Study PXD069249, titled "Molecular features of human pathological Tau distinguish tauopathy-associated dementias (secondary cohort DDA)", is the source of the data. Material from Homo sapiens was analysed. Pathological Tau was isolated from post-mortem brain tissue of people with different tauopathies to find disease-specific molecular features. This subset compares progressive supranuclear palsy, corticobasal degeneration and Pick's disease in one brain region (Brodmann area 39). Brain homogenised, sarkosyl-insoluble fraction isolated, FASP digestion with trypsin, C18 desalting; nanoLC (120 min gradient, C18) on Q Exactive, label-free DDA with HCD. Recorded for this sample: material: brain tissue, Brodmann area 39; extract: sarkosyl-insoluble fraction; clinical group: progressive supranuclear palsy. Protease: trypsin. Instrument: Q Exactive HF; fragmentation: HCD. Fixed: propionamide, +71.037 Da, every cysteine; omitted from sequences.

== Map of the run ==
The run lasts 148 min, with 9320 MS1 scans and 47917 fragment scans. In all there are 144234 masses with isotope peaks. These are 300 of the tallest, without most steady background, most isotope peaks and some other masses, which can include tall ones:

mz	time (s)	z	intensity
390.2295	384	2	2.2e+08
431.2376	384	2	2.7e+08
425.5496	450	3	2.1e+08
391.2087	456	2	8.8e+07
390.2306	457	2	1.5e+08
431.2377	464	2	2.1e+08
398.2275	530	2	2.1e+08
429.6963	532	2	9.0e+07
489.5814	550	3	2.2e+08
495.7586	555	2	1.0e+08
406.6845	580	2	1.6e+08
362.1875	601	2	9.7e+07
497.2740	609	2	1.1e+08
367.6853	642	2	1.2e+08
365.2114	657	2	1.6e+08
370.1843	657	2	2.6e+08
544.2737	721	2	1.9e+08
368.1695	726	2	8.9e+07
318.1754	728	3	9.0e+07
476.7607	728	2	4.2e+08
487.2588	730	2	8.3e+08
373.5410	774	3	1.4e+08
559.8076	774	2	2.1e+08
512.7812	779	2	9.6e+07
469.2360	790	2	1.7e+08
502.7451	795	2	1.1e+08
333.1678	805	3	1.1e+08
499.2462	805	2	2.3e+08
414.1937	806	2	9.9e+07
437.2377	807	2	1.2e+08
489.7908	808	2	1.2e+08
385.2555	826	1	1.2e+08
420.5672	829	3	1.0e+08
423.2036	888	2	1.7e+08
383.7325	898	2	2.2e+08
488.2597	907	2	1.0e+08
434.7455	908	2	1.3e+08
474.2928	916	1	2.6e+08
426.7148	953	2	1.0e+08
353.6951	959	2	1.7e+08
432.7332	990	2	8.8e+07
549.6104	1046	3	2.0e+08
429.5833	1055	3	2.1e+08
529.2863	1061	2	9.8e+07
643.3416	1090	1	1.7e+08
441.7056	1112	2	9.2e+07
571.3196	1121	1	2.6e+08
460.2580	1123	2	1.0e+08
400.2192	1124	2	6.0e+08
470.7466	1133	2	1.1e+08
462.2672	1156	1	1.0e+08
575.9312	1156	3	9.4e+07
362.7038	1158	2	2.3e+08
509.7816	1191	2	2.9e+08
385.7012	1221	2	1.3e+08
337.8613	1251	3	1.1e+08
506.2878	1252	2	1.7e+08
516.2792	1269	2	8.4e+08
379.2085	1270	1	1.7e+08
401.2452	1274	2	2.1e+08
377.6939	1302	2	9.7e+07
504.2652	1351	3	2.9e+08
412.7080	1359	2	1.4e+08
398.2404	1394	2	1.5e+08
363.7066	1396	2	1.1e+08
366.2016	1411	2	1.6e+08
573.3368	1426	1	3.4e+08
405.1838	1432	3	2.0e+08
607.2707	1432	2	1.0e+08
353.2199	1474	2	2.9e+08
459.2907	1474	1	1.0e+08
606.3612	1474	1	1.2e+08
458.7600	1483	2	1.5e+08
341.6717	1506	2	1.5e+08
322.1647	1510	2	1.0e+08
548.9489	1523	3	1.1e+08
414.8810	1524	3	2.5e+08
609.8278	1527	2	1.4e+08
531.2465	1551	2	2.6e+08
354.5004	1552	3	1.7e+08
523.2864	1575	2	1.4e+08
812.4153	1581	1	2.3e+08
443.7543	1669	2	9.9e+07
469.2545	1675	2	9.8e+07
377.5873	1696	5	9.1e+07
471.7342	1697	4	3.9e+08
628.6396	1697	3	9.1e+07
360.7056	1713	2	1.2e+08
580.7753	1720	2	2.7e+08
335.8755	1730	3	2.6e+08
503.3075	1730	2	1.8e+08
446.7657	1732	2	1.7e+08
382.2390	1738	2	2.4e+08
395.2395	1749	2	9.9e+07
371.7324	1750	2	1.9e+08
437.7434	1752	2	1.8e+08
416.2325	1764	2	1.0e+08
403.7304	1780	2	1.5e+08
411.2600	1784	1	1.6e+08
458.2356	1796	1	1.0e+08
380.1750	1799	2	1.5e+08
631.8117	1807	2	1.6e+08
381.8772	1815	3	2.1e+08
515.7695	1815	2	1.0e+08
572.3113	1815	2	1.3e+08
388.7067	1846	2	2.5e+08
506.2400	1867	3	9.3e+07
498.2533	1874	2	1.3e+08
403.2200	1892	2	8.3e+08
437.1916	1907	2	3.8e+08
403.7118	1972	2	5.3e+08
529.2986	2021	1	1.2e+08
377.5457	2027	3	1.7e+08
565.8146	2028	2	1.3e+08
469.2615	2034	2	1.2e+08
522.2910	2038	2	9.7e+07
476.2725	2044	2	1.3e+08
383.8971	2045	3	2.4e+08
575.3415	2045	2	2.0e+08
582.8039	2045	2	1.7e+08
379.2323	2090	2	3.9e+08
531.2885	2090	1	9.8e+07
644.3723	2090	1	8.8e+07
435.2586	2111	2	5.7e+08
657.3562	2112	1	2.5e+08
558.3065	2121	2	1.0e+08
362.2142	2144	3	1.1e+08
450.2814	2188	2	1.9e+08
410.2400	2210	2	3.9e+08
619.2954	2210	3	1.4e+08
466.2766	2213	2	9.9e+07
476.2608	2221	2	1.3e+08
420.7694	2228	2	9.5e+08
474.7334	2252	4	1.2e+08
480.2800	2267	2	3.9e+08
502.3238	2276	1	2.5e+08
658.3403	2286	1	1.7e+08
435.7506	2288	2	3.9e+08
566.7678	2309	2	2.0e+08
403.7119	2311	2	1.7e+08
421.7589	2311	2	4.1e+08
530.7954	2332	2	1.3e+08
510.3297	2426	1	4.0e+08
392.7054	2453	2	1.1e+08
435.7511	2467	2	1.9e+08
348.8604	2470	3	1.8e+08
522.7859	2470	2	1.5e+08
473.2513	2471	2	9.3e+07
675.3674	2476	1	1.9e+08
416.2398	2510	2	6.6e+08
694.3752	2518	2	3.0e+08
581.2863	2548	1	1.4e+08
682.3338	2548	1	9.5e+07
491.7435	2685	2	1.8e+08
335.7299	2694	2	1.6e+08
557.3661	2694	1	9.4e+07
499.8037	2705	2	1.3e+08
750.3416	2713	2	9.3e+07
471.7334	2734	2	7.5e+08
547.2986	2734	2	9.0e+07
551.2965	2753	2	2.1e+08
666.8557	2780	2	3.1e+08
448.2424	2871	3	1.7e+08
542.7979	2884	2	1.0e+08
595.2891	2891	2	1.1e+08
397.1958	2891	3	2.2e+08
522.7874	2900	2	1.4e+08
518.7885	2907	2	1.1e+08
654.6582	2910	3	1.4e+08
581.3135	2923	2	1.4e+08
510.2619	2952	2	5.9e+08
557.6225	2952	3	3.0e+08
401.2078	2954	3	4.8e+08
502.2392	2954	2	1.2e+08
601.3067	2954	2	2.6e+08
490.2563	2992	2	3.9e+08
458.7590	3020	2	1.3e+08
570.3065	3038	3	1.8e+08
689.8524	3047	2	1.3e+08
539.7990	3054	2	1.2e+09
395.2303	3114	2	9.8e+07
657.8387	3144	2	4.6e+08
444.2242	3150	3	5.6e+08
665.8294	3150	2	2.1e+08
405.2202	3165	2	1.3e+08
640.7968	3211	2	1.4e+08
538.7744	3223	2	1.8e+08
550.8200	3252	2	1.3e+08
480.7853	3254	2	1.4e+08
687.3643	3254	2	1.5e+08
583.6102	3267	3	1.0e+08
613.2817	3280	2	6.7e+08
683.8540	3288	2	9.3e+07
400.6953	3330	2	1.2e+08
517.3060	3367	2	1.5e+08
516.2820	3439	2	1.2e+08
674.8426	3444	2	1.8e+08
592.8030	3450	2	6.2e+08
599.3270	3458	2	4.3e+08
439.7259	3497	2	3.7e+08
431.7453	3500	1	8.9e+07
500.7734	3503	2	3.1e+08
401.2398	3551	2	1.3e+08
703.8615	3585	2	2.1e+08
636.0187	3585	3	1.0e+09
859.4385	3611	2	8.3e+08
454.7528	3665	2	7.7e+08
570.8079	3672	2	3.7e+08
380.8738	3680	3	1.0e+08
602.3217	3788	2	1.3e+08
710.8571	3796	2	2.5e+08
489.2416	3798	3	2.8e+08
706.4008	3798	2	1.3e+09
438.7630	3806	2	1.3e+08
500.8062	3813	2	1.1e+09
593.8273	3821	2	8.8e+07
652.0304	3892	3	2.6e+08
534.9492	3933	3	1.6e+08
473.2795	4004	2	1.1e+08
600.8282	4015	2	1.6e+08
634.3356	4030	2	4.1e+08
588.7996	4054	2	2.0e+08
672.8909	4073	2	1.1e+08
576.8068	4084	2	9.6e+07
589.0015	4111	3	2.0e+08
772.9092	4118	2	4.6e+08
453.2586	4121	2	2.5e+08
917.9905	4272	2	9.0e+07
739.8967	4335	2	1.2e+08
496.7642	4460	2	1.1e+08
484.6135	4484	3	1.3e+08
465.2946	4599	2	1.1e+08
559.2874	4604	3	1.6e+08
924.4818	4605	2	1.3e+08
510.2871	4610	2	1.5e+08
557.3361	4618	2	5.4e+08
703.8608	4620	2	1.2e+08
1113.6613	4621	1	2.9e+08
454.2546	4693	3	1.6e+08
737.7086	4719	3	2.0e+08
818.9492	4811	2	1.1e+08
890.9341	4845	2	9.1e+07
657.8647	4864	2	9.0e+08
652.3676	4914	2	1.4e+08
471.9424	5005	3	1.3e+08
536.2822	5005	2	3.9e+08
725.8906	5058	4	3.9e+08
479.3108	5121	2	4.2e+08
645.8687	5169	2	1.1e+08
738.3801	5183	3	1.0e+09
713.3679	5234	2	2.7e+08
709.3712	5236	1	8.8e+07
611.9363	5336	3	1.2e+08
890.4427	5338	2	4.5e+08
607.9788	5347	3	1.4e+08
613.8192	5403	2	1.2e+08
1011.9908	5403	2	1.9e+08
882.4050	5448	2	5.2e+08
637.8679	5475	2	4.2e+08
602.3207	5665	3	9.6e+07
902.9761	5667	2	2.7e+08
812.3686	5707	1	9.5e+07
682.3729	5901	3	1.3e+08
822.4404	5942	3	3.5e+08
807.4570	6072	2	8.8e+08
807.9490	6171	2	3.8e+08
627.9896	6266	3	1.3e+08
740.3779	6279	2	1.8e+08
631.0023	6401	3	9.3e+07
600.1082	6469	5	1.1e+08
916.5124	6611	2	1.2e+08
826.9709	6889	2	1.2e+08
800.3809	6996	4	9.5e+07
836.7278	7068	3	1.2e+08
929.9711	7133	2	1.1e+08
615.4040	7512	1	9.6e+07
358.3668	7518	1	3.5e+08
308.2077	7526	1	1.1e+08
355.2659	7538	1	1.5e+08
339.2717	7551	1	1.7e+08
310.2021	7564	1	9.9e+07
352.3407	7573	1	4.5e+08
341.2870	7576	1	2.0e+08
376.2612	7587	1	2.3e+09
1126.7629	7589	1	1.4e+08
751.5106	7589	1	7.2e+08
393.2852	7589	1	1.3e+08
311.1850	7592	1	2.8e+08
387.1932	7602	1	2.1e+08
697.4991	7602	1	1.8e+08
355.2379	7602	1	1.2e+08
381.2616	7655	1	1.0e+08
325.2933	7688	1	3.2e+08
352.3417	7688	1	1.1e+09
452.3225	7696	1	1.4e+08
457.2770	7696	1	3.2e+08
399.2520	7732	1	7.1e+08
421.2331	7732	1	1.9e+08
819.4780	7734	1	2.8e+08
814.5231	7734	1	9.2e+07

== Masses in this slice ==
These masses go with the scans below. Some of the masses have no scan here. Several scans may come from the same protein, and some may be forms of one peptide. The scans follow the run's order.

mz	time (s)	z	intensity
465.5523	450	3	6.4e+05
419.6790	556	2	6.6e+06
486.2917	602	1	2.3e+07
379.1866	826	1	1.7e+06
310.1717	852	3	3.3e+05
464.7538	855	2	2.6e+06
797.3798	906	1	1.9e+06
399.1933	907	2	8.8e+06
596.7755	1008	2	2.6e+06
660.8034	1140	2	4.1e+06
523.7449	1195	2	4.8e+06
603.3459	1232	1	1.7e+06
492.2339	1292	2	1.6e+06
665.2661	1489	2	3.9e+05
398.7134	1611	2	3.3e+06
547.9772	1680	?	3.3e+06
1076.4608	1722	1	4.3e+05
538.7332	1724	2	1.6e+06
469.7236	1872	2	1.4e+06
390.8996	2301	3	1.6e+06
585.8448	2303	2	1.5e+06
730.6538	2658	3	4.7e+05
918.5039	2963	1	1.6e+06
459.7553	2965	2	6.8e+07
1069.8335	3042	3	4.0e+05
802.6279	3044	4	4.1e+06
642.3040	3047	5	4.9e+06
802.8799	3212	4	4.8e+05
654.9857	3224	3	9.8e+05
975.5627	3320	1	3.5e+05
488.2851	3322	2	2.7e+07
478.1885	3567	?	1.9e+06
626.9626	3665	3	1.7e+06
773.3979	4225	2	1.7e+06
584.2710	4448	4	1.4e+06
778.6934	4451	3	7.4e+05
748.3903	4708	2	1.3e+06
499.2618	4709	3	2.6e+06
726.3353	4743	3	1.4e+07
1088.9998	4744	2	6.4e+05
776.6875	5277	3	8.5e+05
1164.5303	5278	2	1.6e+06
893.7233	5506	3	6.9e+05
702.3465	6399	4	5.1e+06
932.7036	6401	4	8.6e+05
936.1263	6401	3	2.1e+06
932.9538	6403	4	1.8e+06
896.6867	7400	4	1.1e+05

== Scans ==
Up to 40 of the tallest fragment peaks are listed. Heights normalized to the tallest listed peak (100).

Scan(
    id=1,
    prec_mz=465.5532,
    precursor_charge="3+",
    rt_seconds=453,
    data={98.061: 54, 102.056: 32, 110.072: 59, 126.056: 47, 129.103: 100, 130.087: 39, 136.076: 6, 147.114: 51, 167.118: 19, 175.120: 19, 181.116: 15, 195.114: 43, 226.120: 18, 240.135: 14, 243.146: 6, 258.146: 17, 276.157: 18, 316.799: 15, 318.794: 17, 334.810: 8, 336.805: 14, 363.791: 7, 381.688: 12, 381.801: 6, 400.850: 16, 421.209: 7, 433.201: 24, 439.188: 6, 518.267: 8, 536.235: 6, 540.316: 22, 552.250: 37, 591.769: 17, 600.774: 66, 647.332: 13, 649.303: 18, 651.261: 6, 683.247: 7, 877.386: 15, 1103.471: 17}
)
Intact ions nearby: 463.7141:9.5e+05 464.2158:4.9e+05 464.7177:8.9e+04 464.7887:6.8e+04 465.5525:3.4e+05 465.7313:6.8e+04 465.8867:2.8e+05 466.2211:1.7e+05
Interpretation: PPPPEDDENKEK 99%
Peak annotations: immonium E (102.056), y1-H2O (129.103), y1-NH3 (130.087), y1 (147.114), a2 (167.118), b2 (195.114), int. NK (243.146), y2-H2O (258.146), y2 (276.157), y6++ (381.688), y10+++ (400.850), int. PPPE (421.209), y11+++ (433.201), int. PPED (439.188), b5 (518.267), int. PPPED (536.235), y9++ (552.250), y10-H2O++ (591.769), y10++ (600.774), y5 (647.332), y11++ (649.303), int. PPPEDD (651.261), y7 (877.386)

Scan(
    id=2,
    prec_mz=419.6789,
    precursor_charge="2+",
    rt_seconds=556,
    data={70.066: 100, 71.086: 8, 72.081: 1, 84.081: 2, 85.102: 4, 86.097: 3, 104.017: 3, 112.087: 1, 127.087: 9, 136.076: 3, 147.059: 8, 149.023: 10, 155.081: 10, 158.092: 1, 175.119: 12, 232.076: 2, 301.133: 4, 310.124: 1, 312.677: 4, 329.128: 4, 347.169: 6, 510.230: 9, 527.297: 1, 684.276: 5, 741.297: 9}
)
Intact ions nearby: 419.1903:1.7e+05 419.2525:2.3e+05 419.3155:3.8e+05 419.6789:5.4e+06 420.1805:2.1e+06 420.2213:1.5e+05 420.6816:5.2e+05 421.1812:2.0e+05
Interpretation: PGCYGDR 99%
Peak annotations: immonium P (70.066), immonium R-NH3 (112.087), a2 (127.087), immonium Y (136.076), b2 (155.081), y1-NH3 (158.092), y1 (175.119), int. GC (232.076), a3 (301.133), b3 (329.128), y3 (347.169), y4 (510.230), y5 (684.276), y6 (741.297)

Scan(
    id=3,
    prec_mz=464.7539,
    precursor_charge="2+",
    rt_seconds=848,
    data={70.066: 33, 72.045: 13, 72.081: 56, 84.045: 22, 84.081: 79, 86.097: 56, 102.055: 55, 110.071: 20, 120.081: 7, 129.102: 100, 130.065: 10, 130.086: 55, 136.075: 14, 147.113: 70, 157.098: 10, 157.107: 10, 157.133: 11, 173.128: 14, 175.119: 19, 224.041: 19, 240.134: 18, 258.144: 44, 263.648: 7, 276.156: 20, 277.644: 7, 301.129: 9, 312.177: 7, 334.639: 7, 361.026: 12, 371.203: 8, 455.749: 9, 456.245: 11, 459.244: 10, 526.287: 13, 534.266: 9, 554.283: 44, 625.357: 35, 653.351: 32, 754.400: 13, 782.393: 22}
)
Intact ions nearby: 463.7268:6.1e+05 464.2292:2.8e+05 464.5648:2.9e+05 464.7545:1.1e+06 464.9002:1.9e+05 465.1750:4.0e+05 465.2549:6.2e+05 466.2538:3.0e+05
Interpretation: RPGGWVEK 90%
Peak annotations: immonium P (70.066), immonium V (72.081), immonium E-H2O (84.045), immonium K-NH3 (84.081), immonium E (102.055), y1-H2O (129.102), y1-NH3 (130.086), y1 (147.113), y2-H2O (258.144), y2 (276.156), b5++ (277.644), int. GGW (301.129), precursor-H2O++ (455.749), a5 (526.287), b5 (554.283), a6 (625.357), b6 (653.351), a7 (754.400), b7 (782.393)

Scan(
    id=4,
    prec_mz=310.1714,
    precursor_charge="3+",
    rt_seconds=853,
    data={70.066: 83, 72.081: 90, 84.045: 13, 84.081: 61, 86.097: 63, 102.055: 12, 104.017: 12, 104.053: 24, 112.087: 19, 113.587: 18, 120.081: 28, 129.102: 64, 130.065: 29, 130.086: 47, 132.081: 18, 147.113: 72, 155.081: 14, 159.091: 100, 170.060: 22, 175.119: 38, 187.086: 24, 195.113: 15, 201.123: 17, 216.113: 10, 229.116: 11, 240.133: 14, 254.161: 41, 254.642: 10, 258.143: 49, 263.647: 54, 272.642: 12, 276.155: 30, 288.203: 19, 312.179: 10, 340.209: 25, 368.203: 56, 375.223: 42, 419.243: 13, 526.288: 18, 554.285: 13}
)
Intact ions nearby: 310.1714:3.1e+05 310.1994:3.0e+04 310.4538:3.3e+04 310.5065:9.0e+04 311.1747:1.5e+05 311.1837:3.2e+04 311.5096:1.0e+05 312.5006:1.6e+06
The same neutral mass as scan 3, at another charge and at about the same time. The peaks in common include that scan's b5, y1 and y2.
Interpretation: RPGGWVEK 99%
Peak annotations: immonium P (70.066), immonium V (72.081), immonium E-H2O (84.045), immonium K-NH3 (84.081), immonium E (102.055), immonium R-NH3 (112.087), y1-H2O (129.102), y1-NH3 (130.086), y1 (147.113), int. PG (155.081), immonium W (159.091), int. VE-CO (201.123), int. VE (229.116), b2 (254.161), y2-H2O (258.143), y4-NH3++ (272.642), y2 (276.155), a4 (340.209), b4 (368.203), y3 (375.223), a5 (526.288), b5 (554.285)

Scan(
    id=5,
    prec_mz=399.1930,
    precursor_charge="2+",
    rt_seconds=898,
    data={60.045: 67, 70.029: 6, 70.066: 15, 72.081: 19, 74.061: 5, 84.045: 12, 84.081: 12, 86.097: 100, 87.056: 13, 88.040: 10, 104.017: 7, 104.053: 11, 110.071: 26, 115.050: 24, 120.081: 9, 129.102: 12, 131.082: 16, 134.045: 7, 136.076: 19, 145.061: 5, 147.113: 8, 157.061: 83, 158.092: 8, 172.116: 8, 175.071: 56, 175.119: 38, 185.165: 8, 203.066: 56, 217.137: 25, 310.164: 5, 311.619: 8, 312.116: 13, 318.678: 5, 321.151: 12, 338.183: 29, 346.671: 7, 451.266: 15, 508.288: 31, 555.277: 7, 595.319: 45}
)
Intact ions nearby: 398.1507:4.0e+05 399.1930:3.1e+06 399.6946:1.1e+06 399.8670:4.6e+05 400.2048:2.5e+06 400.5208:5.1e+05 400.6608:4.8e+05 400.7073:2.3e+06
Interpretation: SDSGLYR 99%
Peak annotations: a1 (60.045), immonium L/I (86.097), immonium D (88.040), immonium Y (136.076), int. SG (145.061), y1-NH3 (158.092), a2 (175.071), y1 (175.119), b2 (203.066), y2 (338.183), y6-H2O++ (346.671), y3 (451.266), y4 (508.288), y5 (595.319)

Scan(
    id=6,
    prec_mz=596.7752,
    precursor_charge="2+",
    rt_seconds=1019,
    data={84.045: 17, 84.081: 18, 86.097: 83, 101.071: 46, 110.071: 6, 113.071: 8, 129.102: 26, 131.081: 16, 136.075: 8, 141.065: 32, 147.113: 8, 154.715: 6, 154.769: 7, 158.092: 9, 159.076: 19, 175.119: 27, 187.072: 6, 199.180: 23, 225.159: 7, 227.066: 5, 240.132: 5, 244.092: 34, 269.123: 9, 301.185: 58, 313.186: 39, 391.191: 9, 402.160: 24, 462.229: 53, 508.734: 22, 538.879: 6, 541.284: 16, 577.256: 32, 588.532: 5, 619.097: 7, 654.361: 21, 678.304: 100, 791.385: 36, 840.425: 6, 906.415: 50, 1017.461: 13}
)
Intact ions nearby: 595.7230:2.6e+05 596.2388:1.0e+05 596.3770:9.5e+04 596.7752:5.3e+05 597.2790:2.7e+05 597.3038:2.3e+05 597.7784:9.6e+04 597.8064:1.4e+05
Interpretation: GTQDITDASER 99%
Peak annotations: immonium E-H2O (84.045), immonium L/I (86.097), immonium Q (101.071), a2 (131.081), b2-H2O (141.065), y1-NH3 (158.092), b2 (159.076), y1 (175.119), int. DA (187.072), int. QD (244.092), b3-H2O (269.123), y3 (391.191), b4 (402.160), y4 (462.229), y9-H2O++ (508.734), y5 (577.256), y6 (678.304), y7 (791.385), y8 (906.415)

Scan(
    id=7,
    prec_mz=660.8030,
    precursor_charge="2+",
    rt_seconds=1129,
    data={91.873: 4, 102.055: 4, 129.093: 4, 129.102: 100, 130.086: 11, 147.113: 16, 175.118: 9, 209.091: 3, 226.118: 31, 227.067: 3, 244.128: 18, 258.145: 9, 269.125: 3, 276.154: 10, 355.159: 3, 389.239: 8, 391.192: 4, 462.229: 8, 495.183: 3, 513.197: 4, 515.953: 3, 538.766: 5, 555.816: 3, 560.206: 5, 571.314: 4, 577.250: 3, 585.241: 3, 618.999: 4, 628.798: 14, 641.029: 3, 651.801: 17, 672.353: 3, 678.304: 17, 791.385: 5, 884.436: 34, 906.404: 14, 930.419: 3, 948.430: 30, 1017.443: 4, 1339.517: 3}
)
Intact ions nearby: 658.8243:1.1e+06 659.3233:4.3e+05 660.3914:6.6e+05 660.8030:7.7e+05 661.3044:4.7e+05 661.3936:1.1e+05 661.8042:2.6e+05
Compared with scan 6, this peptide measures about 128.06 Da heavier. The peaks in common include scan 6's y1, y3, y4, y5, y6, y7 and y8.
Interpretation: QGTQDITDASER 99%
Peak annotations: immonium E (102.055), y1 (175.118), b3-H2O (269.125), y3 (391.192), y4 (462.229), b5-NH3 (513.197), y5 (577.250), precursor-H2O++ (651.801), y6 (678.304), y7 (791.385), y8 (906.404), b9 (930.419), b10 (1017.443)

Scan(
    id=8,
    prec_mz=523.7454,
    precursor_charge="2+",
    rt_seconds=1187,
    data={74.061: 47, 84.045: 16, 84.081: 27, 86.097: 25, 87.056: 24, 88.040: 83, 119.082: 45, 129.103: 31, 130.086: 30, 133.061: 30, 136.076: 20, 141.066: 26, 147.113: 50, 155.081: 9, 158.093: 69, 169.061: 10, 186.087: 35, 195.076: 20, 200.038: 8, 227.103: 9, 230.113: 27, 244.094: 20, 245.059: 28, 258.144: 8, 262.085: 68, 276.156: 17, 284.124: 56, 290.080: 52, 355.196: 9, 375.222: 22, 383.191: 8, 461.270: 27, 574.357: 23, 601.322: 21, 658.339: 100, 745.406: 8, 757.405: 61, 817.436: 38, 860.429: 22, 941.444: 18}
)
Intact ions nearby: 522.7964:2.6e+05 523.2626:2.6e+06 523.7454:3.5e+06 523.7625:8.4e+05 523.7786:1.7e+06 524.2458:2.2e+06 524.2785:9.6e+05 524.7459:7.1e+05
Interpretation: DCVGPEVEK 99%
Peak annotations: immonium E-H2O (84.045), immonium K-NH3 (84.081), a1 (88.040), y1-H2O (129.103), y1-NH3 (130.086), y1 (147.113), int. GP (155.081), int. PE (227.103), y2-H2O (258.144), a2 (262.085), y2 (276.156), int. GPE (284.124), b2 (290.080), y3 (375.222), int. VGPE (383.191), y5 (601.322), y6 (658.339), y7 (757.405)

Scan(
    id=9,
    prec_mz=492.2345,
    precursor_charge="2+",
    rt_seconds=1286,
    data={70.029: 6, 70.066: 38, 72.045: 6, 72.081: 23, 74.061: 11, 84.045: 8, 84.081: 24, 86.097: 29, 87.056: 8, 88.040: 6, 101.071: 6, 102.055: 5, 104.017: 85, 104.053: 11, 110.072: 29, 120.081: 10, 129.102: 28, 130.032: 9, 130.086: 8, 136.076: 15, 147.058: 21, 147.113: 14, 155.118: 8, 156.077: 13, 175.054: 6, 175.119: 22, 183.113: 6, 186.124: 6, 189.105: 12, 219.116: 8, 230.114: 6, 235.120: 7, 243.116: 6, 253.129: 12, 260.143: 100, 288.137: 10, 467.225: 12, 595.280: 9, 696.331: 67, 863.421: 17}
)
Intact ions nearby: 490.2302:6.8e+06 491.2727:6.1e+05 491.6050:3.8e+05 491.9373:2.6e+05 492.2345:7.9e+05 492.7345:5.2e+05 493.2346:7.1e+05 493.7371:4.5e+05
Interpretation: CITQYER 95%
Peak annotations: immonium T (74.061), immonium E-H2O (84.045), immonium L/I (86.097), immonium Q (101.071), immonium E (102.055), immonium Y (136.076), a1 (147.058), y1 (175.119), a2 (260.143), b2 (288.137), y3 (467.225), y4 (595.280), y5 (696.331)

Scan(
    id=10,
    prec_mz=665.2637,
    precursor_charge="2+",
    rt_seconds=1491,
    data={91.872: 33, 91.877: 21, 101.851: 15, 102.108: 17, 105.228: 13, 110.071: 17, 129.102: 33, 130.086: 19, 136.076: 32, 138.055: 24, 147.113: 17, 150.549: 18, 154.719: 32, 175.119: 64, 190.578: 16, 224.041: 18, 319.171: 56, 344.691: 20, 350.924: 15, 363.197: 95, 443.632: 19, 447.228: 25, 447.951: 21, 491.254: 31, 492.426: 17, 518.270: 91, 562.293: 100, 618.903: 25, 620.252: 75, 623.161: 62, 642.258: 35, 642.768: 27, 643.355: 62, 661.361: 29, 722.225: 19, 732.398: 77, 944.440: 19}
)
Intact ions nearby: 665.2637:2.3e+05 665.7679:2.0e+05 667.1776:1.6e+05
Interpretation: unassigned

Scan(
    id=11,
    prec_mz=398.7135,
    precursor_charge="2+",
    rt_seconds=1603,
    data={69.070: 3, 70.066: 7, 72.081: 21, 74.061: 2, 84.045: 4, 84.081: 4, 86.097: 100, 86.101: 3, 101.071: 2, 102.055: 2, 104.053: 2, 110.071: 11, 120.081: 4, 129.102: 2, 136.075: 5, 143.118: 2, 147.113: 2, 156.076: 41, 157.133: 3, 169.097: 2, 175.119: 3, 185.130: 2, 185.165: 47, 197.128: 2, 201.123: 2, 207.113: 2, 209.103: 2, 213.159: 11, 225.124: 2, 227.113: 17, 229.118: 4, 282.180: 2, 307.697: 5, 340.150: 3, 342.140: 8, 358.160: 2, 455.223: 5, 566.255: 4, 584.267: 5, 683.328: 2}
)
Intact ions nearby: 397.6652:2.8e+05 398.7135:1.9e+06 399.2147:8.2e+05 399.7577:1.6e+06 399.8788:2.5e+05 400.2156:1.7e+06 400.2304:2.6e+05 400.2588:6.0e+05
Interpretation: IVEIDAH 99%
Peak annotations: immonium V (72.081), immonium E-H2O (84.045), immonium L/I (86.097), immonium E (102.055), immonium H (110.071), y1 (156.076), a2 (185.165), int. VE-CO (201.123), y2-H2O (209.103), b2 (213.159), y2 (227.113), int. VE (229.118), int. EID-H2O (340.150), y3 (342.140), int. EID (358.160), y4 (455.223), y5-H2O (566.255), y5 (584.267), y6 (683.328)

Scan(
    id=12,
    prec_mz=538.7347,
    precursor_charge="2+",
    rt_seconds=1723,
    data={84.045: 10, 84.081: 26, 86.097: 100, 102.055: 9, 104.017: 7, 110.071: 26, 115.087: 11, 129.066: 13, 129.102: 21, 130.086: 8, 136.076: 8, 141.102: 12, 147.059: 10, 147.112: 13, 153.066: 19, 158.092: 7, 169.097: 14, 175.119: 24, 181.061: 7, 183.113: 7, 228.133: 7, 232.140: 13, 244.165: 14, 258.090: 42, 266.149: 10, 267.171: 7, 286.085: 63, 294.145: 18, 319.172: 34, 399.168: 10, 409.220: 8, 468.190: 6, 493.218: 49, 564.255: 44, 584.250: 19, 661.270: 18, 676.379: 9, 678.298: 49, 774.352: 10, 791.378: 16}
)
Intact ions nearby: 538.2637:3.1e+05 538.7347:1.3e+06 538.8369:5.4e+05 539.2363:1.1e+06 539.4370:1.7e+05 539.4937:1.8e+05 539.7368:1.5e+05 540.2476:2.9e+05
Interpretation: (pyro)-QCLNACSGR 99%
Peak annotations: a1 (84.045), immonium L/I (86.097), y1-NH3 (158.092), y1 (175.119), int. LN (228.133), y2 (232.140), a2 (258.090), b2 (286.085), y3 (319.172), b3 (399.168), y4 (493.218), y5 (564.255), b5 (584.250), y6-NH3 (661.270), y6 (678.298), y7-NH3 (774.352), y7 (791.378)

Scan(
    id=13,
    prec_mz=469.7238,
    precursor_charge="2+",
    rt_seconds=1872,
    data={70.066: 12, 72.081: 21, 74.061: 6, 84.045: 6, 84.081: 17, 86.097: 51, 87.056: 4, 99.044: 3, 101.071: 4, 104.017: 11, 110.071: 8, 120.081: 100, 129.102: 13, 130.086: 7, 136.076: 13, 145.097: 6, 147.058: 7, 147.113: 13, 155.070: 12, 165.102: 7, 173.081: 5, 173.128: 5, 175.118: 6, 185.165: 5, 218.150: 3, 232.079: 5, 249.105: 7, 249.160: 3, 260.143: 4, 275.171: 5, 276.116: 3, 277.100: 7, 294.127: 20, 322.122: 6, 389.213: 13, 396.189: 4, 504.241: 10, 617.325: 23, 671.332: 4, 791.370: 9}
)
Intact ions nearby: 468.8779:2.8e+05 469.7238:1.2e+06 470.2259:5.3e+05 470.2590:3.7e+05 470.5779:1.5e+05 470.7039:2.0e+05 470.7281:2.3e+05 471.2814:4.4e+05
Interpretation: FCLDNGAK 99%
Peak annotations: immonium K-NH3 (84.081), immonium L/I (86.097), immonium N (87.056), immonium F (120.081), y1-H2O (129.102), y1-NH3 (130.086), y1 (147.113), y2 (218.150), y3 (275.171), a2 (294.127), b2 (322.122), y4 (389.213), y7++ (396.189), y5 (504.241), y6 (617.325), y7 (791.370)

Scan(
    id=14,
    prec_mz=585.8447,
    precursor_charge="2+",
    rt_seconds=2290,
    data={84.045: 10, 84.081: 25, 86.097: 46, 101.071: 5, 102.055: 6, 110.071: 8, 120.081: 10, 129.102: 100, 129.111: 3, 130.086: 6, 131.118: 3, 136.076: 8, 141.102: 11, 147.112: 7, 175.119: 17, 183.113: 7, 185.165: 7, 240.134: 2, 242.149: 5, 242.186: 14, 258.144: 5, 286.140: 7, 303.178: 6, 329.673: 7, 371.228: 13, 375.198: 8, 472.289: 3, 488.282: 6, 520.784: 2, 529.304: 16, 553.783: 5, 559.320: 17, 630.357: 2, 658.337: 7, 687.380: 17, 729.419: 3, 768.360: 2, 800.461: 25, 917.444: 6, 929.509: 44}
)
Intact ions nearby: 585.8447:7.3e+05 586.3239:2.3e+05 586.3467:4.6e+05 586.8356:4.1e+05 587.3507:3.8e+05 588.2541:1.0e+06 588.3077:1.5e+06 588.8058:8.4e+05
Interpretation: LKELQAIAER 99%
Peak annotations: immonium E-H2O (84.045), immonium K-NH3 (84.081), immonium L/I (86.097), immonium Q (101.071), immonium E (102.055), y1 (175.119), int. KE-H2O (240.134), int. LQ (242.149), b2 (242.186), int. KE (258.144), b3 (371.228), y3 (375.198), y4 (488.282), y9++ (529.304), y5 (559.320), y6 (687.380), y7 (800.461), y8 (929.509)

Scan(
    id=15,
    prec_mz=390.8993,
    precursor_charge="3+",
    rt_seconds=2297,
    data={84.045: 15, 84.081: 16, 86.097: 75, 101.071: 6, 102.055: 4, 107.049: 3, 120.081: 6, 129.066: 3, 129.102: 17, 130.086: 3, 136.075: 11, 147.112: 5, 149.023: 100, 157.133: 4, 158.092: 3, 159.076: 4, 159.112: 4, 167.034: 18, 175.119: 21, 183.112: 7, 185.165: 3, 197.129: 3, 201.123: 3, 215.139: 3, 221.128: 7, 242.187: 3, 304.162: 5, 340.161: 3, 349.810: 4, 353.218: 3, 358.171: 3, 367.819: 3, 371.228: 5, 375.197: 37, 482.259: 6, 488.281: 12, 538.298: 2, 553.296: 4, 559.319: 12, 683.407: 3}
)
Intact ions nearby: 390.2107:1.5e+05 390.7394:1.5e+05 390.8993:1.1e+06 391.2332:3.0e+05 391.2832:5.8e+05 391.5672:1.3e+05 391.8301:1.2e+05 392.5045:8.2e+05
Same neutral mass as scan 14, at another charge and at about the same time. Shared peaks include scan 14's b2, b3, y1, y3, y4 and y5.
Interpretation: LKELQAIAER 99%
Peak annotations: immonium E-H2O (84.045), immonium K-NH3 (84.081), immonium L/I (86.097), immonium Q (101.071), immonium E (102.055), y1-NH3 (158.092), y1 (175.119), b2 (242.187), y2 (304.162), b3-H2O (353.218), y3-NH3 (358.171), b3 (371.228), y3 (375.197), y4 (488.281), y5 (559.319), b6 (683.407)

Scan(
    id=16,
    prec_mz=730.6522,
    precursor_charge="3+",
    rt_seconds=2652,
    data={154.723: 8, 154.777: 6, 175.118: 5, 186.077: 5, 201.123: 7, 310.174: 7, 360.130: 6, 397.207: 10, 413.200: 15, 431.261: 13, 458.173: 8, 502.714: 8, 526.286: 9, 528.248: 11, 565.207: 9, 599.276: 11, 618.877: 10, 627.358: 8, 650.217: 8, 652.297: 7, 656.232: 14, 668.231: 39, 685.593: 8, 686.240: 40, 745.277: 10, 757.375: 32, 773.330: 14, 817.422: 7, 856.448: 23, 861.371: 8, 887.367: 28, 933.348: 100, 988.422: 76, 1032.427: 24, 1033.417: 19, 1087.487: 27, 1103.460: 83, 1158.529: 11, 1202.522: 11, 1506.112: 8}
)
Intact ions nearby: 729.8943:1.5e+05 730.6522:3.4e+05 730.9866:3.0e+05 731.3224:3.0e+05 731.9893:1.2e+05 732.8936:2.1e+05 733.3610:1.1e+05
Interpretation: STEDRDNDVAVTNCAMSYK 99%
Peak annotations: int. VT (201.123), y2 (310.174), int. NCA (360.130), y3 (397.207), b8-H2O++ (458.173), y4 (528.248), y5 (599.276), b12++ (652.297), y6 (773.330), y7 (887.367), b8 (933.348), y8 (988.422), b9 (1032.427), y9 (1087.487), b10 (1103.460), y10 (1158.529), b11 (1202.522)

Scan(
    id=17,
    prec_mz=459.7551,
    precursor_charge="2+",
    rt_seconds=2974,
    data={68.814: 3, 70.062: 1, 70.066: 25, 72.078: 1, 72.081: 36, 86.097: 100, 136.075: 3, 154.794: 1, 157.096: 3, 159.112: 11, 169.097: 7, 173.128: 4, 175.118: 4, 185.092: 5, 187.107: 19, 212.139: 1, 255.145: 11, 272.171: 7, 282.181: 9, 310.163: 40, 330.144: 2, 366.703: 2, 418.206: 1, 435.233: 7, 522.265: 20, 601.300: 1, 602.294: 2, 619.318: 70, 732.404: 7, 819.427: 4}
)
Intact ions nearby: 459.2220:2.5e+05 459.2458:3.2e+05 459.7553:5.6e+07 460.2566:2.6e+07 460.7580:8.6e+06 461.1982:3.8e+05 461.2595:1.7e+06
Interpretation: VSLPSYPR 99%
Peak annotations: immonium P (70.066), immonium V (72.081), immonium L/I (86.097), immonium Y (136.075), int. PS-CO (157.096), a2 (159.112), b2-H2O (169.097), y1 (175.118), int. PS (185.092), b2 (187.107), y2-NH3 (255.145), y2 (272.171), b3-H2O (282.181), y5++ (310.163), y6++ (366.703), y3-NH3 (418.206), y3 (435.233), y4 (522.265), y5-NH3 (602.294), y5 (619.318), y6 (732.404), y7 (819.427)

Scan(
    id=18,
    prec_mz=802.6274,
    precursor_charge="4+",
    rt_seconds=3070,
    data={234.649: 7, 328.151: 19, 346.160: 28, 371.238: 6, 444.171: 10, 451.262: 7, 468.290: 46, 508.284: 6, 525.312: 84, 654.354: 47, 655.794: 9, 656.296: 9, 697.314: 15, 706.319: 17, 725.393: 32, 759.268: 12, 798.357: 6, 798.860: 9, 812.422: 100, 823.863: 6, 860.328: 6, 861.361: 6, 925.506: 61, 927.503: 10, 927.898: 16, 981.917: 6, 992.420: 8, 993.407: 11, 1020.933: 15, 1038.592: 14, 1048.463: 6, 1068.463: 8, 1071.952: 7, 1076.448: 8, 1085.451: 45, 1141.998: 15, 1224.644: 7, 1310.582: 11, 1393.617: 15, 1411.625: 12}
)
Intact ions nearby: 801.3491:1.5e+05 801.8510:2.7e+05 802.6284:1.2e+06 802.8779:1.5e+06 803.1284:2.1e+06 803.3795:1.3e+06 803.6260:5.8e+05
Interpretation: AHHPTSQHGDLETPSSGDEGEILSAEGPPVR 99%
Peak annotations: y4++ (234.649), b3-H2O (328.151), b3 (346.160), y3 (371.238), int. PSSGD (444.171), y4-NH3 (451.262), y4 (468.290), y5-NH3 (508.284), y5 (525.312), y6 (654.354), b12++ (655.794), b12++ isotope (656.296), b13-H2O++ (697.314), b13++ (706.319), y7 (725.393), b15++ (798.357), b15++ isotope (798.860), y8 (812.422), y9 (925.506), b18++ (927.898), b19++ (992.420), b20++ (1020.933), y10 (1038.592), b10 (1068.463), b21-H2O++ (1076.448), b21++ (1085.451), b22++ (1141.998), y12 (1224.644), b12 (1310.582), b13-H2O (1393.617), b13 (1411.625)

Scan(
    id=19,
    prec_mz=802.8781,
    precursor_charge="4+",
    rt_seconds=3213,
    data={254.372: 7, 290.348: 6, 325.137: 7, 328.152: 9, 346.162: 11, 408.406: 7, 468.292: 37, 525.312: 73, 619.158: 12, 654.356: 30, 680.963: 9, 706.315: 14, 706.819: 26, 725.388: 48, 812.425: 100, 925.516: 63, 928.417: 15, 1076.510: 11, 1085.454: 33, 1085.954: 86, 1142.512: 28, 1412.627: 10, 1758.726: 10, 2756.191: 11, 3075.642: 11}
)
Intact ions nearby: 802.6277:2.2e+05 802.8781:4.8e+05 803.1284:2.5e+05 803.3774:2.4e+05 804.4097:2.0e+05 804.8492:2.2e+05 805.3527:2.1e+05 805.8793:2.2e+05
Interpretation: AHHPTSQHGDLETPSSGDEGEILSAEGPPVR isolated at M+1 80%; or AHHPTSQ(deam)HGDLETPSSGDEGEILSAEGPPVR 5%
Either deamidation, or the instrument picked a heavier isotope.
Peak annotations, taking the likeliest candidate: b3-H2O (328.152), b3 (346.162), y4 (468.292), y5 (525.312), y6 (654.356), b20+++ (680.963), b13++ (706.315), b13++ isotope (706.819), y7 (725.388), y8 (812.425), y9 (925.516), b21++ (1085.454), b21++ isotope (1085.954)

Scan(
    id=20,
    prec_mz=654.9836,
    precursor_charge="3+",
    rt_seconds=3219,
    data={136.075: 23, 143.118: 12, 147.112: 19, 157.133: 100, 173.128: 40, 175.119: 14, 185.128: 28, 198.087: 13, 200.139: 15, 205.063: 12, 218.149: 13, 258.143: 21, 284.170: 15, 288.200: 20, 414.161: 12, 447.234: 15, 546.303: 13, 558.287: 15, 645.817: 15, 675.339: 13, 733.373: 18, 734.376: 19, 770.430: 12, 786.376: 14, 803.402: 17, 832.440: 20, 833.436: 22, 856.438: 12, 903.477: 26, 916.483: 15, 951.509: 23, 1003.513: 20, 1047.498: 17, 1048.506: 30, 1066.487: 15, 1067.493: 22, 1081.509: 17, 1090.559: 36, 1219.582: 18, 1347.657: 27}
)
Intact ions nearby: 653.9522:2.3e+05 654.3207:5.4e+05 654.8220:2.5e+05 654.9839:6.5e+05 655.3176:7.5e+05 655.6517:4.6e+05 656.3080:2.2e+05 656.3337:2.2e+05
Interpretation: AIGSASEGAQ(deam)SSLQEVYHK 98%
Peak annotations: immonium Y (136.075), y1 (147.112), a2 (157.133), b2 (185.128), int. IGS (258.143), y2 (284.170), y3 (447.234), y4 (546.303), y11++ (645.817), y5 (675.339), y6-NH3 (786.376), y6 (803.402), y7 (916.483), y8 (1003.513), y9 (1090.559), y10 (1219.582), y12 (1347.657)

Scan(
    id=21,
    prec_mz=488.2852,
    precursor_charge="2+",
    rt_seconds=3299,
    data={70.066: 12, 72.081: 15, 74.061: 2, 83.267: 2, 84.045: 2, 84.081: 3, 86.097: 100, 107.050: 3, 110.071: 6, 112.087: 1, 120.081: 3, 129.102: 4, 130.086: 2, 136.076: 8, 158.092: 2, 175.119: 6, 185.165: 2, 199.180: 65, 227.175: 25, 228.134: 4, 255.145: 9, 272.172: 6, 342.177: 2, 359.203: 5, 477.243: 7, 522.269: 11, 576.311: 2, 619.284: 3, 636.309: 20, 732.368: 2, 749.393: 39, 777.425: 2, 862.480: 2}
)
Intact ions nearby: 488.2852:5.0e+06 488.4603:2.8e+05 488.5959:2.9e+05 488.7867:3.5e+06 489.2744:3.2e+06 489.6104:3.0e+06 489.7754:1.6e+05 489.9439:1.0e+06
Interpretation: LILNYSPR 99%
Peak annotations: immonium P (70.066), immonium L/I (86.097), immonium R-NH3 (112.087), immonium Y (136.076), y1-NH3 (158.092), y1 (175.119), a2 (199.180), b2 (227.175), int. LN (228.134), y2-NH3 (255.145), y2 (272.172), y3-NH3 (342.177), y3 (359.203), y4 (522.269), y5-NH3 (619.284), y5 (636.309), y6-NH3 (732.368), y6 (749.393), y7 (862.480)

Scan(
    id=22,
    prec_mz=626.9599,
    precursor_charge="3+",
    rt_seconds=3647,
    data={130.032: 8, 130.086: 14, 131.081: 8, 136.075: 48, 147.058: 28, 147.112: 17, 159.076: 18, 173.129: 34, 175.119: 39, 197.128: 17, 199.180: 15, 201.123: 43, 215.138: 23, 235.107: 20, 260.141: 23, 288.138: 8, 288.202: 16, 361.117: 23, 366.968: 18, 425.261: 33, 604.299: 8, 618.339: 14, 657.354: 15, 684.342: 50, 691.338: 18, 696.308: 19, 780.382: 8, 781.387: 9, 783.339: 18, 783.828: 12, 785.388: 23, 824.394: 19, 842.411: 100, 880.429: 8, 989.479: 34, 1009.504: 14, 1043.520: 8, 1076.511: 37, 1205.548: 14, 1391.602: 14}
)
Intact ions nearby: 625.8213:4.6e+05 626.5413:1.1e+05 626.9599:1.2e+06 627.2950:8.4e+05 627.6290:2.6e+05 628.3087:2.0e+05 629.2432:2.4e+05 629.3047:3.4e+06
Interpretation: LSLCGEESFGTGSDHIR 99%
Peak annotations: int. GT-CO (131.081), int. GT (159.076), a2 (173.129), y1 (175.119), b2 (201.123), int. SF (235.107), int. LC-CO (260.141), int. LC (288.138), y2 (288.202), int. CGE (361.117), y3 (425.261), y6 (684.342), y13++ (696.308), y14++ (783.339), y7 (785.388), y8-H2O (824.394), y8 (842.411), y9 (989.479), y10 (1076.511), y11 (1205.548)

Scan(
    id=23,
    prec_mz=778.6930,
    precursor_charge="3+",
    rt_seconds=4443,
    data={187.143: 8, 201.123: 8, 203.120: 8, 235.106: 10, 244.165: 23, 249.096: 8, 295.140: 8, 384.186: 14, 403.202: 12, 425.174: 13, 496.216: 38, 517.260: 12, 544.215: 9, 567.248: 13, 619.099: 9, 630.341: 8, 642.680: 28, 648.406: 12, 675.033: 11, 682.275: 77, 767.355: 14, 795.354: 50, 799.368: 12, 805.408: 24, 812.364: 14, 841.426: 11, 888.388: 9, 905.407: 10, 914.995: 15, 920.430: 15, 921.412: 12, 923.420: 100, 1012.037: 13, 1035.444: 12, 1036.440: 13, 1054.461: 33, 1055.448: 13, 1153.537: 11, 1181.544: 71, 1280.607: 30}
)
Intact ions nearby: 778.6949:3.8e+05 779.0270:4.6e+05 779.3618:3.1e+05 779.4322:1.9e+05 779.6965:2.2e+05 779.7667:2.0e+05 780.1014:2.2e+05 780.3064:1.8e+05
Interpretation: ASEHAADIQMVNFDYHQMVK 99%
Peak annotations: y6++ (403.202), b4 (425.174), b5 (496.216), int. DYHQ (544.215), b6 (567.248), b7 (682.275), b8 (795.354), y6 (805.408), b9-H2O (905.407), y7 (920.430), b9 (923.420), b10-H2O (1036.440), b10 (1054.461), b11 (1153.537), y9 (1181.544), y10 (1280.607)

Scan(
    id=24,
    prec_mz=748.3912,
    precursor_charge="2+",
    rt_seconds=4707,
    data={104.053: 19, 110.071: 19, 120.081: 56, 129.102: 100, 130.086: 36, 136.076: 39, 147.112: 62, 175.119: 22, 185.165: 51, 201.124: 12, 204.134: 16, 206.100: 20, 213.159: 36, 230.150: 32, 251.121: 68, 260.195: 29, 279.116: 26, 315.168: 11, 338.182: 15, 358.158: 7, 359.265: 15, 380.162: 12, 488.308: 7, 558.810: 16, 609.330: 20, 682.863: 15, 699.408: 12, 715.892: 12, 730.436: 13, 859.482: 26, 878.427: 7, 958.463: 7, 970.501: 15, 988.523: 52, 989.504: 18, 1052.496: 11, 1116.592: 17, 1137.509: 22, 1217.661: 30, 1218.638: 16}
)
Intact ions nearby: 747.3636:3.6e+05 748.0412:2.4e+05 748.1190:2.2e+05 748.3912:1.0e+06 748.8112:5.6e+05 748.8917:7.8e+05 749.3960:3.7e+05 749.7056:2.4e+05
Interpretation: MFTKEELEEVIK 99%
Peak annotations: immonium M (104.053), immonium F (120.081), y1-H2O (129.102), y1-NH3 (130.086), y1 (147.112), int. VI-CO (185.165), int. VI (213.159), int. TK (230.150), a2 (251.121), y2 (260.195), b2 (279.116), int. EEV (358.158), y3 (359.265), b3 (380.162), y4 (488.308), y9++ (558.810), y10++ (609.330), y11++ (682.863), y6 (730.436), y7 (859.482), y8-H2O (970.501), y8 (988.523), b9 (1137.509), y10 (1217.661)

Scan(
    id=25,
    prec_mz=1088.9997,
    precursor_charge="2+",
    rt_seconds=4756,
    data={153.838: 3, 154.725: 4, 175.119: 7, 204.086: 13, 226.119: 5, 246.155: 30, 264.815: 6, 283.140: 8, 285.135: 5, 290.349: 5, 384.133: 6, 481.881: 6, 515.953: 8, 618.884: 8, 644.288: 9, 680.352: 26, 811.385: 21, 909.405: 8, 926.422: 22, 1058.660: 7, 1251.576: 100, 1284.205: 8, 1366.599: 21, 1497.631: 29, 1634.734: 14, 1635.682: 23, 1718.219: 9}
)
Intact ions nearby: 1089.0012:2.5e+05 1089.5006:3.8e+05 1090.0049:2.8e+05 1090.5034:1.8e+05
Interpretation: GPQLFHMDPSGTFVQCDAR 90%
Peak annotations: y1 (175.119), int. PQ (226.119), y2 (246.155), b3 (283.140), int. FH (285.135), int. HMD (384.133), b6 (680.352), b7 (811.385), b8-NH3 (909.405), b8 (926.422), y11 (1251.576), y12 (1366.599), y13 (1497.631), y14 (1634.734)

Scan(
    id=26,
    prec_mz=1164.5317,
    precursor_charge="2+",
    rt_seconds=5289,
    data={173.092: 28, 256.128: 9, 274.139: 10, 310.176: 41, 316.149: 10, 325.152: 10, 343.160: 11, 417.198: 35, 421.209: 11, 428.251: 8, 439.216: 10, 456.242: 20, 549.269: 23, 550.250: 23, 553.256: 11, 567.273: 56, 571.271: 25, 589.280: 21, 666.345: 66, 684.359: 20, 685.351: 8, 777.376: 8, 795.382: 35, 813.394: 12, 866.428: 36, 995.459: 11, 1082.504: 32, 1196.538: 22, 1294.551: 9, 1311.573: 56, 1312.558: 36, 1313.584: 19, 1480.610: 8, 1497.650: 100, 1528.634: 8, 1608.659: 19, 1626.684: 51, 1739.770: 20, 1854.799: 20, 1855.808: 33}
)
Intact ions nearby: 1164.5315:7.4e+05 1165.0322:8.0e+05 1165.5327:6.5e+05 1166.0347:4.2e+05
Interpretation: TATSLDLEWDNSEAEVQEYK 99%
Peak annotations: b2 (173.092), b3-H2O (256.128), b3 (274.139), y2 (310.176), int. SLD (316.149), b4-H2O (343.160), int. TSLD (417.198), y3-H2O (421.209), y3 (439.216), b5-H2O (456.242), y4-H2O (549.269), y4-NH3 (550.250), y4 (567.273), b6-H2O (571.271), b6 (589.280), y5 (666.345), b7-H2O (684.359), y6-H2O (777.376), y6 (795.382), b8-H2O (813.394), y7 (866.428), y8 (995.459), y9 (1082.504), y10 (1196.538), y11-NH3 (1294.551), y11 (1311.573), y12-NH3 (1480.610), y12 (1497.650), y13-H2O (1608.659), y13 (1626.684), y14 (1739.770), y15 (1854.799), y15 isotope (1855.808)

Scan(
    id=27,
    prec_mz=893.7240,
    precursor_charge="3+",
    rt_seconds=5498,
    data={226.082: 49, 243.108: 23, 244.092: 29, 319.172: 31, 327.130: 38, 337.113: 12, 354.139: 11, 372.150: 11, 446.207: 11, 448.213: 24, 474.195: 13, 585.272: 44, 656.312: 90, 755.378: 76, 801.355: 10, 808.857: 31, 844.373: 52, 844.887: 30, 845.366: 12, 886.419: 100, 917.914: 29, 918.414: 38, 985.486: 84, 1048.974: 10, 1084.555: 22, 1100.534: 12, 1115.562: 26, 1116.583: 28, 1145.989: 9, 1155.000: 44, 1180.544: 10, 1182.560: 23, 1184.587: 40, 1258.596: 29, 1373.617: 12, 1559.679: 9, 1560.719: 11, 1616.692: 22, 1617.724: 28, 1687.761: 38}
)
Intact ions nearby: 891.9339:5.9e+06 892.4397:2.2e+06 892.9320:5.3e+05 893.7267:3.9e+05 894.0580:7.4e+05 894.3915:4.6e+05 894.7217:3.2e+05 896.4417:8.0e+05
Interpretation: ENQPDNFFAGGEDCVVMVAHESGR 99%
Peak annotations: b2-H2O (226.082), int. NQ (243.108), b2 (244.092), y3 (319.172), int. PDN (327.130), b3-H2O (354.139), b3 (372.150), y4 (448.213), int. PDNF (474.195), y5 (585.272), y6 (656.312), y7 (755.378), y15++ (808.857), y16++ (844.373), y8 (886.419), y17++ (917.914), y17++ isotope (918.414), y9 (985.486), y10 (1084.555), y21-NH3++ (1145.989), y11 (1258.596), y12 (1373.617), y14 (1559.679), y15 (1616.692), y16 (1687.761)

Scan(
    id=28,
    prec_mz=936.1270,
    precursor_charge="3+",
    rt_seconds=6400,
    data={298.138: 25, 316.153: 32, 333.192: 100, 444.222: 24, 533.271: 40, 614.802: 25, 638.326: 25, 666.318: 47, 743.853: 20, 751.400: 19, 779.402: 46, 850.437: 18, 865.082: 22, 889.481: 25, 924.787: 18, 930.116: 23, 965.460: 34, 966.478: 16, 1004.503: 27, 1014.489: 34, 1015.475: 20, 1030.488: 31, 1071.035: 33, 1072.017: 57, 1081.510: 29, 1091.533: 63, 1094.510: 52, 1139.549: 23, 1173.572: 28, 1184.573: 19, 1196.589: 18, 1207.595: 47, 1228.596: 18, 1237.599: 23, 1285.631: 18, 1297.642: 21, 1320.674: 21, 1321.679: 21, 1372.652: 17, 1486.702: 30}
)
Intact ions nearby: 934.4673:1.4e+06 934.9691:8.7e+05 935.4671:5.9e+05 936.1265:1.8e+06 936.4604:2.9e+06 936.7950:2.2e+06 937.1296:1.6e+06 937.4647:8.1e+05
Interpretation: VDTVNHLADELINSGHSDAATIAEWK 99%
Peak annotations: b3-H2O (298.138), b3 (316.153), y2 (333.192), y3-H2O (444.222), y4 (533.271), y11++ (614.802), a6 (638.326), b6 (666.318), y14++ (743.853), b7 (779.402), b8 (850.437), y8 (889.481), precursor-H2O+++ (930.116), b9 (965.460), y9 (1004.503), y19++ (1014.489), b20++ (1030.488), y20++ (1071.035), b21-H2O++ (1072.017), y10 (1091.533), b10 (1094.510), y21++ (1139.549), y22++ (1196.589), b11 (1207.595), y11 (1228.596), b24++ (1237.599), y12 (1285.631), b12 (1320.674), b12 isotope (1321.679), y13 (1372.652), y14 (1486.702)

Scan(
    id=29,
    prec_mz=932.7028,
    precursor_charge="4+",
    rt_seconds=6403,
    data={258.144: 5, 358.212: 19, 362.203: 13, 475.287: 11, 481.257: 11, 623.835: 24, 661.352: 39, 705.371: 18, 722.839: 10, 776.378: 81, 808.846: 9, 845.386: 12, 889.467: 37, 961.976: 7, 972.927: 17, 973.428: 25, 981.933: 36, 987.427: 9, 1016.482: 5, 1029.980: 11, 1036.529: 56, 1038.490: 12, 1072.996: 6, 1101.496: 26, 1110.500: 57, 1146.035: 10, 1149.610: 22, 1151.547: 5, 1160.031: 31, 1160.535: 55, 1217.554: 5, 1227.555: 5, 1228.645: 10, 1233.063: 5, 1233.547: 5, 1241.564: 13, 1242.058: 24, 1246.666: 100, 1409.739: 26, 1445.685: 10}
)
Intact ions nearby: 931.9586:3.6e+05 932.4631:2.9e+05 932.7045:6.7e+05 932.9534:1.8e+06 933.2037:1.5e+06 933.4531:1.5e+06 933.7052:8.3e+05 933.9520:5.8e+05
Interpretation: VFPHPQDCAQHLMNGDTLSGVYPIFLN(deam)GELSQK 90%
Peak annotations: y2-NH3 (258.144), int. PIF (358.212), y3 (362.203), y4 (475.287), b4 (481.257), y11++ (623.835), y6 (661.352), y12++ (705.371), b12++ (722.839), y7 (776.378), b14++ (845.386), y8 (889.467), b17-H2O++ (972.927), b17-NH3++ (973.428), b17++ (981.933), y9 (1036.529), b19-H2O++ (1072.996), b20-H2O++ (1101.496), b20++ (1110.500), y10 (1149.610), b21++ (1160.031), b21++ isotope (1160.535), y11-H2O (1228.645), b22-NH3++ (1233.063), b22++ (1241.564), b22++ isotope (1242.058), y11 (1246.666), y12 (1409.739), y26-NH3++ (1445.685)

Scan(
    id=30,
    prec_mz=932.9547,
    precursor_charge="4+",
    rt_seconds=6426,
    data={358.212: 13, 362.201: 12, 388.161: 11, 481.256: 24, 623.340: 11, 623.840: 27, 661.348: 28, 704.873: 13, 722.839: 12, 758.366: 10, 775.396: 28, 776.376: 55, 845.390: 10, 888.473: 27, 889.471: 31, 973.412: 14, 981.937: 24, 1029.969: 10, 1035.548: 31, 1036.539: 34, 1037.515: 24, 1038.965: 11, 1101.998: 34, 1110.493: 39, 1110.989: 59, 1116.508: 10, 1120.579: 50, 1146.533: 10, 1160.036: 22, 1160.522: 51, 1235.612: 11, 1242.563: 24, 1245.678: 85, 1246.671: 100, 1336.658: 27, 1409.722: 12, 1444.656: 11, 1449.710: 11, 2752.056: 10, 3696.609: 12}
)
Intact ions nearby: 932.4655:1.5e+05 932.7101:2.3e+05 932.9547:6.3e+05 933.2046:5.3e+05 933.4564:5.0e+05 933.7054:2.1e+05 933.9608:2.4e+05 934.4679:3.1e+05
Interpretation: VFPHPQDCAQHLMN(deam)GDTLSGVYPIFLNGELSQK isolated at M+1 65%; or VFPHPQDCAQHLMNGDTLSGVYPIFLN(deam)GELSQK isolated at M+1 15%; or VFPHPQDCAQHLMNGDTLSGVYPIFLNGELSQK isolated at M+2 10%
Either deamidation, or the instrument picked a heavier isotope.
Peak annotations, taking the likeliest candidate: int. PIF (358.212), y3 (362.201), b4 (481.256), y11++ (623.340), y11++ isotope (623.840), y6 (661.348), y12++ (704.873), b12++ (722.839), y7-NH3 (758.366), y7 (775.396), y8 (888.473), y8 isotope (889.471), b17-H2O++ (973.412), y9 (1035.548), b18++ (1038.965), b20++ (1110.989), b21++ (1160.522), y11 (1245.678), y11 isotope (1246.671)

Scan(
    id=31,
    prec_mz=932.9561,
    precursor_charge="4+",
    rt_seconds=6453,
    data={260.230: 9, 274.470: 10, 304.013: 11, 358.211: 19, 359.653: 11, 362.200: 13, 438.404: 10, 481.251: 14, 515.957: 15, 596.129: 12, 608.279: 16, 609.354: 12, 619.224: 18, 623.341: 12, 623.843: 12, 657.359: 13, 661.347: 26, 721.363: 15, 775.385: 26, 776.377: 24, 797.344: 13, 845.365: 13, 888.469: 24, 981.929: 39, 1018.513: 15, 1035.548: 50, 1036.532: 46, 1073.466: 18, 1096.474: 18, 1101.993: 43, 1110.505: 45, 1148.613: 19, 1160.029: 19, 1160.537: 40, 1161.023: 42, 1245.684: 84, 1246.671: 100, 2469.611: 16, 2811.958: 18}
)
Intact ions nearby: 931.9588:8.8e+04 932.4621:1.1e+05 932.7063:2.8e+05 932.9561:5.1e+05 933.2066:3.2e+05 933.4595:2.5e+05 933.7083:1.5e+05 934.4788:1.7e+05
Interpretation: VFPHPQDCAQHLMNGDTLSGVYPIFLNGELSQK isolated at M+2 90%
Peak annotations: int. PIF (358.211), y3 (362.200), b4 (481.251), y11++ (623.341), y11++ isotope (623.843), y6 (661.347), y7 (775.385), b14++ (845.365), y8 (888.469), b17++ (981.929), y9-NH3 (1018.513), y9 (1035.548), b19-NH3++ (1073.466), b20-NH3++ (1101.993), b20++ (1110.505), y10 (1148.613), b21++ (1160.029), b21++ isotope (1160.537), y11 (1245.684)

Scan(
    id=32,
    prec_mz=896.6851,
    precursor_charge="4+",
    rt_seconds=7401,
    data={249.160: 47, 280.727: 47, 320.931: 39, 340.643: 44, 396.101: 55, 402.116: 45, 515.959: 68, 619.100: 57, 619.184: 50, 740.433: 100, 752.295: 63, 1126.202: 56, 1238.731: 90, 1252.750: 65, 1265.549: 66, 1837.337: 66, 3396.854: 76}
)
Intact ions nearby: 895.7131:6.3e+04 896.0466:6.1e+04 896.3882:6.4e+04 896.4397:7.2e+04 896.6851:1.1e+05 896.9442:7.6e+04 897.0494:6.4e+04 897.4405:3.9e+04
Interpretation: not identified

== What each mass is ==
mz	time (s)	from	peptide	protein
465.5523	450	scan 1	PPPPEDDENKEK	SKP1
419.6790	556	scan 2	PGCYGDR	NCAN
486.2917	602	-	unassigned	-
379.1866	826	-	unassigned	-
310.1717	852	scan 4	RPGGWVEK	ATP1A1
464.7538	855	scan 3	RPGGWVEK	ATP1A1
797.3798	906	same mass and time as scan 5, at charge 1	SDSGLYR	NCAN (or a close relative)
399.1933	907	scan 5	SDSGLYR	NCAN (or a close relative)
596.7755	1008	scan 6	GTQDITDASER	NCAN
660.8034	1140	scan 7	QGTQDITDASER	NCAN
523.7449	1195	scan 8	DCVGPEVEK	PGK1
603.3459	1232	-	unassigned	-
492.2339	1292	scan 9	CITQYER	PRNP
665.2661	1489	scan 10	unassigned	-
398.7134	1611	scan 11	IVEIDAH	PSMA5
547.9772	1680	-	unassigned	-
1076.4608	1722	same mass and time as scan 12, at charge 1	(pyro)-QCLNACSGR	TNR
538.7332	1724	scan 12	(pyro)-QCLNACSGR	TNR
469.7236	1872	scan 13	FCLDNGAK	PGK1
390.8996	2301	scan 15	LKELQAIAER	KCNAB2
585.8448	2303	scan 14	LKELQAIAER	KCNAB2
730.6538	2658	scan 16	STEDRDNDVAVTNCAMSYK	TNR
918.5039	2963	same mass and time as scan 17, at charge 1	VSLPSYPR	NCAN
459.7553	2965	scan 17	VSLPSYPR	NCAN
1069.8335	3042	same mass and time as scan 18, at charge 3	AHHPTSQHGDLETPSSGDEGEILSAEGPPVR	NCAN
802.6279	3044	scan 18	AHHPTSQHGDLETPSSGDEGEILSAEGPPVR	NCAN
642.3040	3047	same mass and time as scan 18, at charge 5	AHHPTSQHGDLETPSSGDEGEILSAEGPPVR	NCAN
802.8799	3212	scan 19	AHHPTSQHGDLETPSSGDEGEILSAEGPPVR isolated at M+1 (uncertain)	NCAN
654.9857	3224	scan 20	AIGSASEGAQ(deam)SSLQEVYHK	PSMA5
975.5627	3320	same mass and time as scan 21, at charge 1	LILNYSPR	TNR
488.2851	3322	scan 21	LILNYSPR	TNR
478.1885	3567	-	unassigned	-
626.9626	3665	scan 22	LSLCGEESFGTGSDHIR	PGM1
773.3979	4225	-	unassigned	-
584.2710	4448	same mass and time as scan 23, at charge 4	ASEHAADIQMVNFDYHQMVK	SYNJ1
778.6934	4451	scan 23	ASEHAADIQMVNFDYHQMVK	SYNJ1
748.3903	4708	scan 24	MFTKEELEEVIK	PSMA5
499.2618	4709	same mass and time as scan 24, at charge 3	MFTKEELEEVIK	PSMA5
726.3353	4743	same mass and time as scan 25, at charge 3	GPQLFHMDPSGTFVQCDAR	PSMA5
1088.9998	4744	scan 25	GPQLFHMDPSGTFVQCDAR	PSMA5
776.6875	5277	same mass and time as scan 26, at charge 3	TATSLDLEWDNSEAEVQEYK	TNR
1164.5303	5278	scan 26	TATSLDLEWDNSEAEVQEYK	TNR
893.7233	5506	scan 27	ENQPDNFFAGGEDCVVMVAHESGR	NCAN
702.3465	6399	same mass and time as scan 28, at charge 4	VDTVNHLADELINSGHSDAATIAEWK	SPTBN1
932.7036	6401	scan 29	VFPHPQDCAQHLMNGDTLSGVYPIFLN(deam)GELSQK	TNR
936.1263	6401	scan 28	VDTVNHLADELINSGHSDAATIAEWK	SPTBN1
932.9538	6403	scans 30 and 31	VFPHPQDCAQHLMNGDTLSGVYPIFLNGELSQK isolated at M+2	TNR
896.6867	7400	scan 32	unassigned	-

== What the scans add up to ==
- Scans 2, 5, 6, 7, 17, 18, 19 and 27: 7 peptides of Neurocan core protein (NCAN, O14594). These scans cover residues 24-35, 111-118, 133-139, 225-231, 358-388 and 1171-1194 of its 1321 residues. 1 of the peptides could also come from a close relative.
- Scans 8 and 13: 2 peptides of Phosphoglycerate kinase 1 (PGK1, P00558). These scans cover residues 49-56 and 98-106 of its 417 residues.
- Scans 11, 20, 24 and 25: 4 peptides of Proteasome subunit alpha type-5 (PSMA5, P28066). These scans cover residues 67-73, 150-187 and 228-239 of its 241 residues.
- Scans 12, 16, 21, 26, 29, 30 and 31: 5 peptides of Tenascin-R (TNR, Q92752). These scans cover residues 296-304, 606-625, 804-811, 1131-1163 and 1277-1295 of its 1358 residues.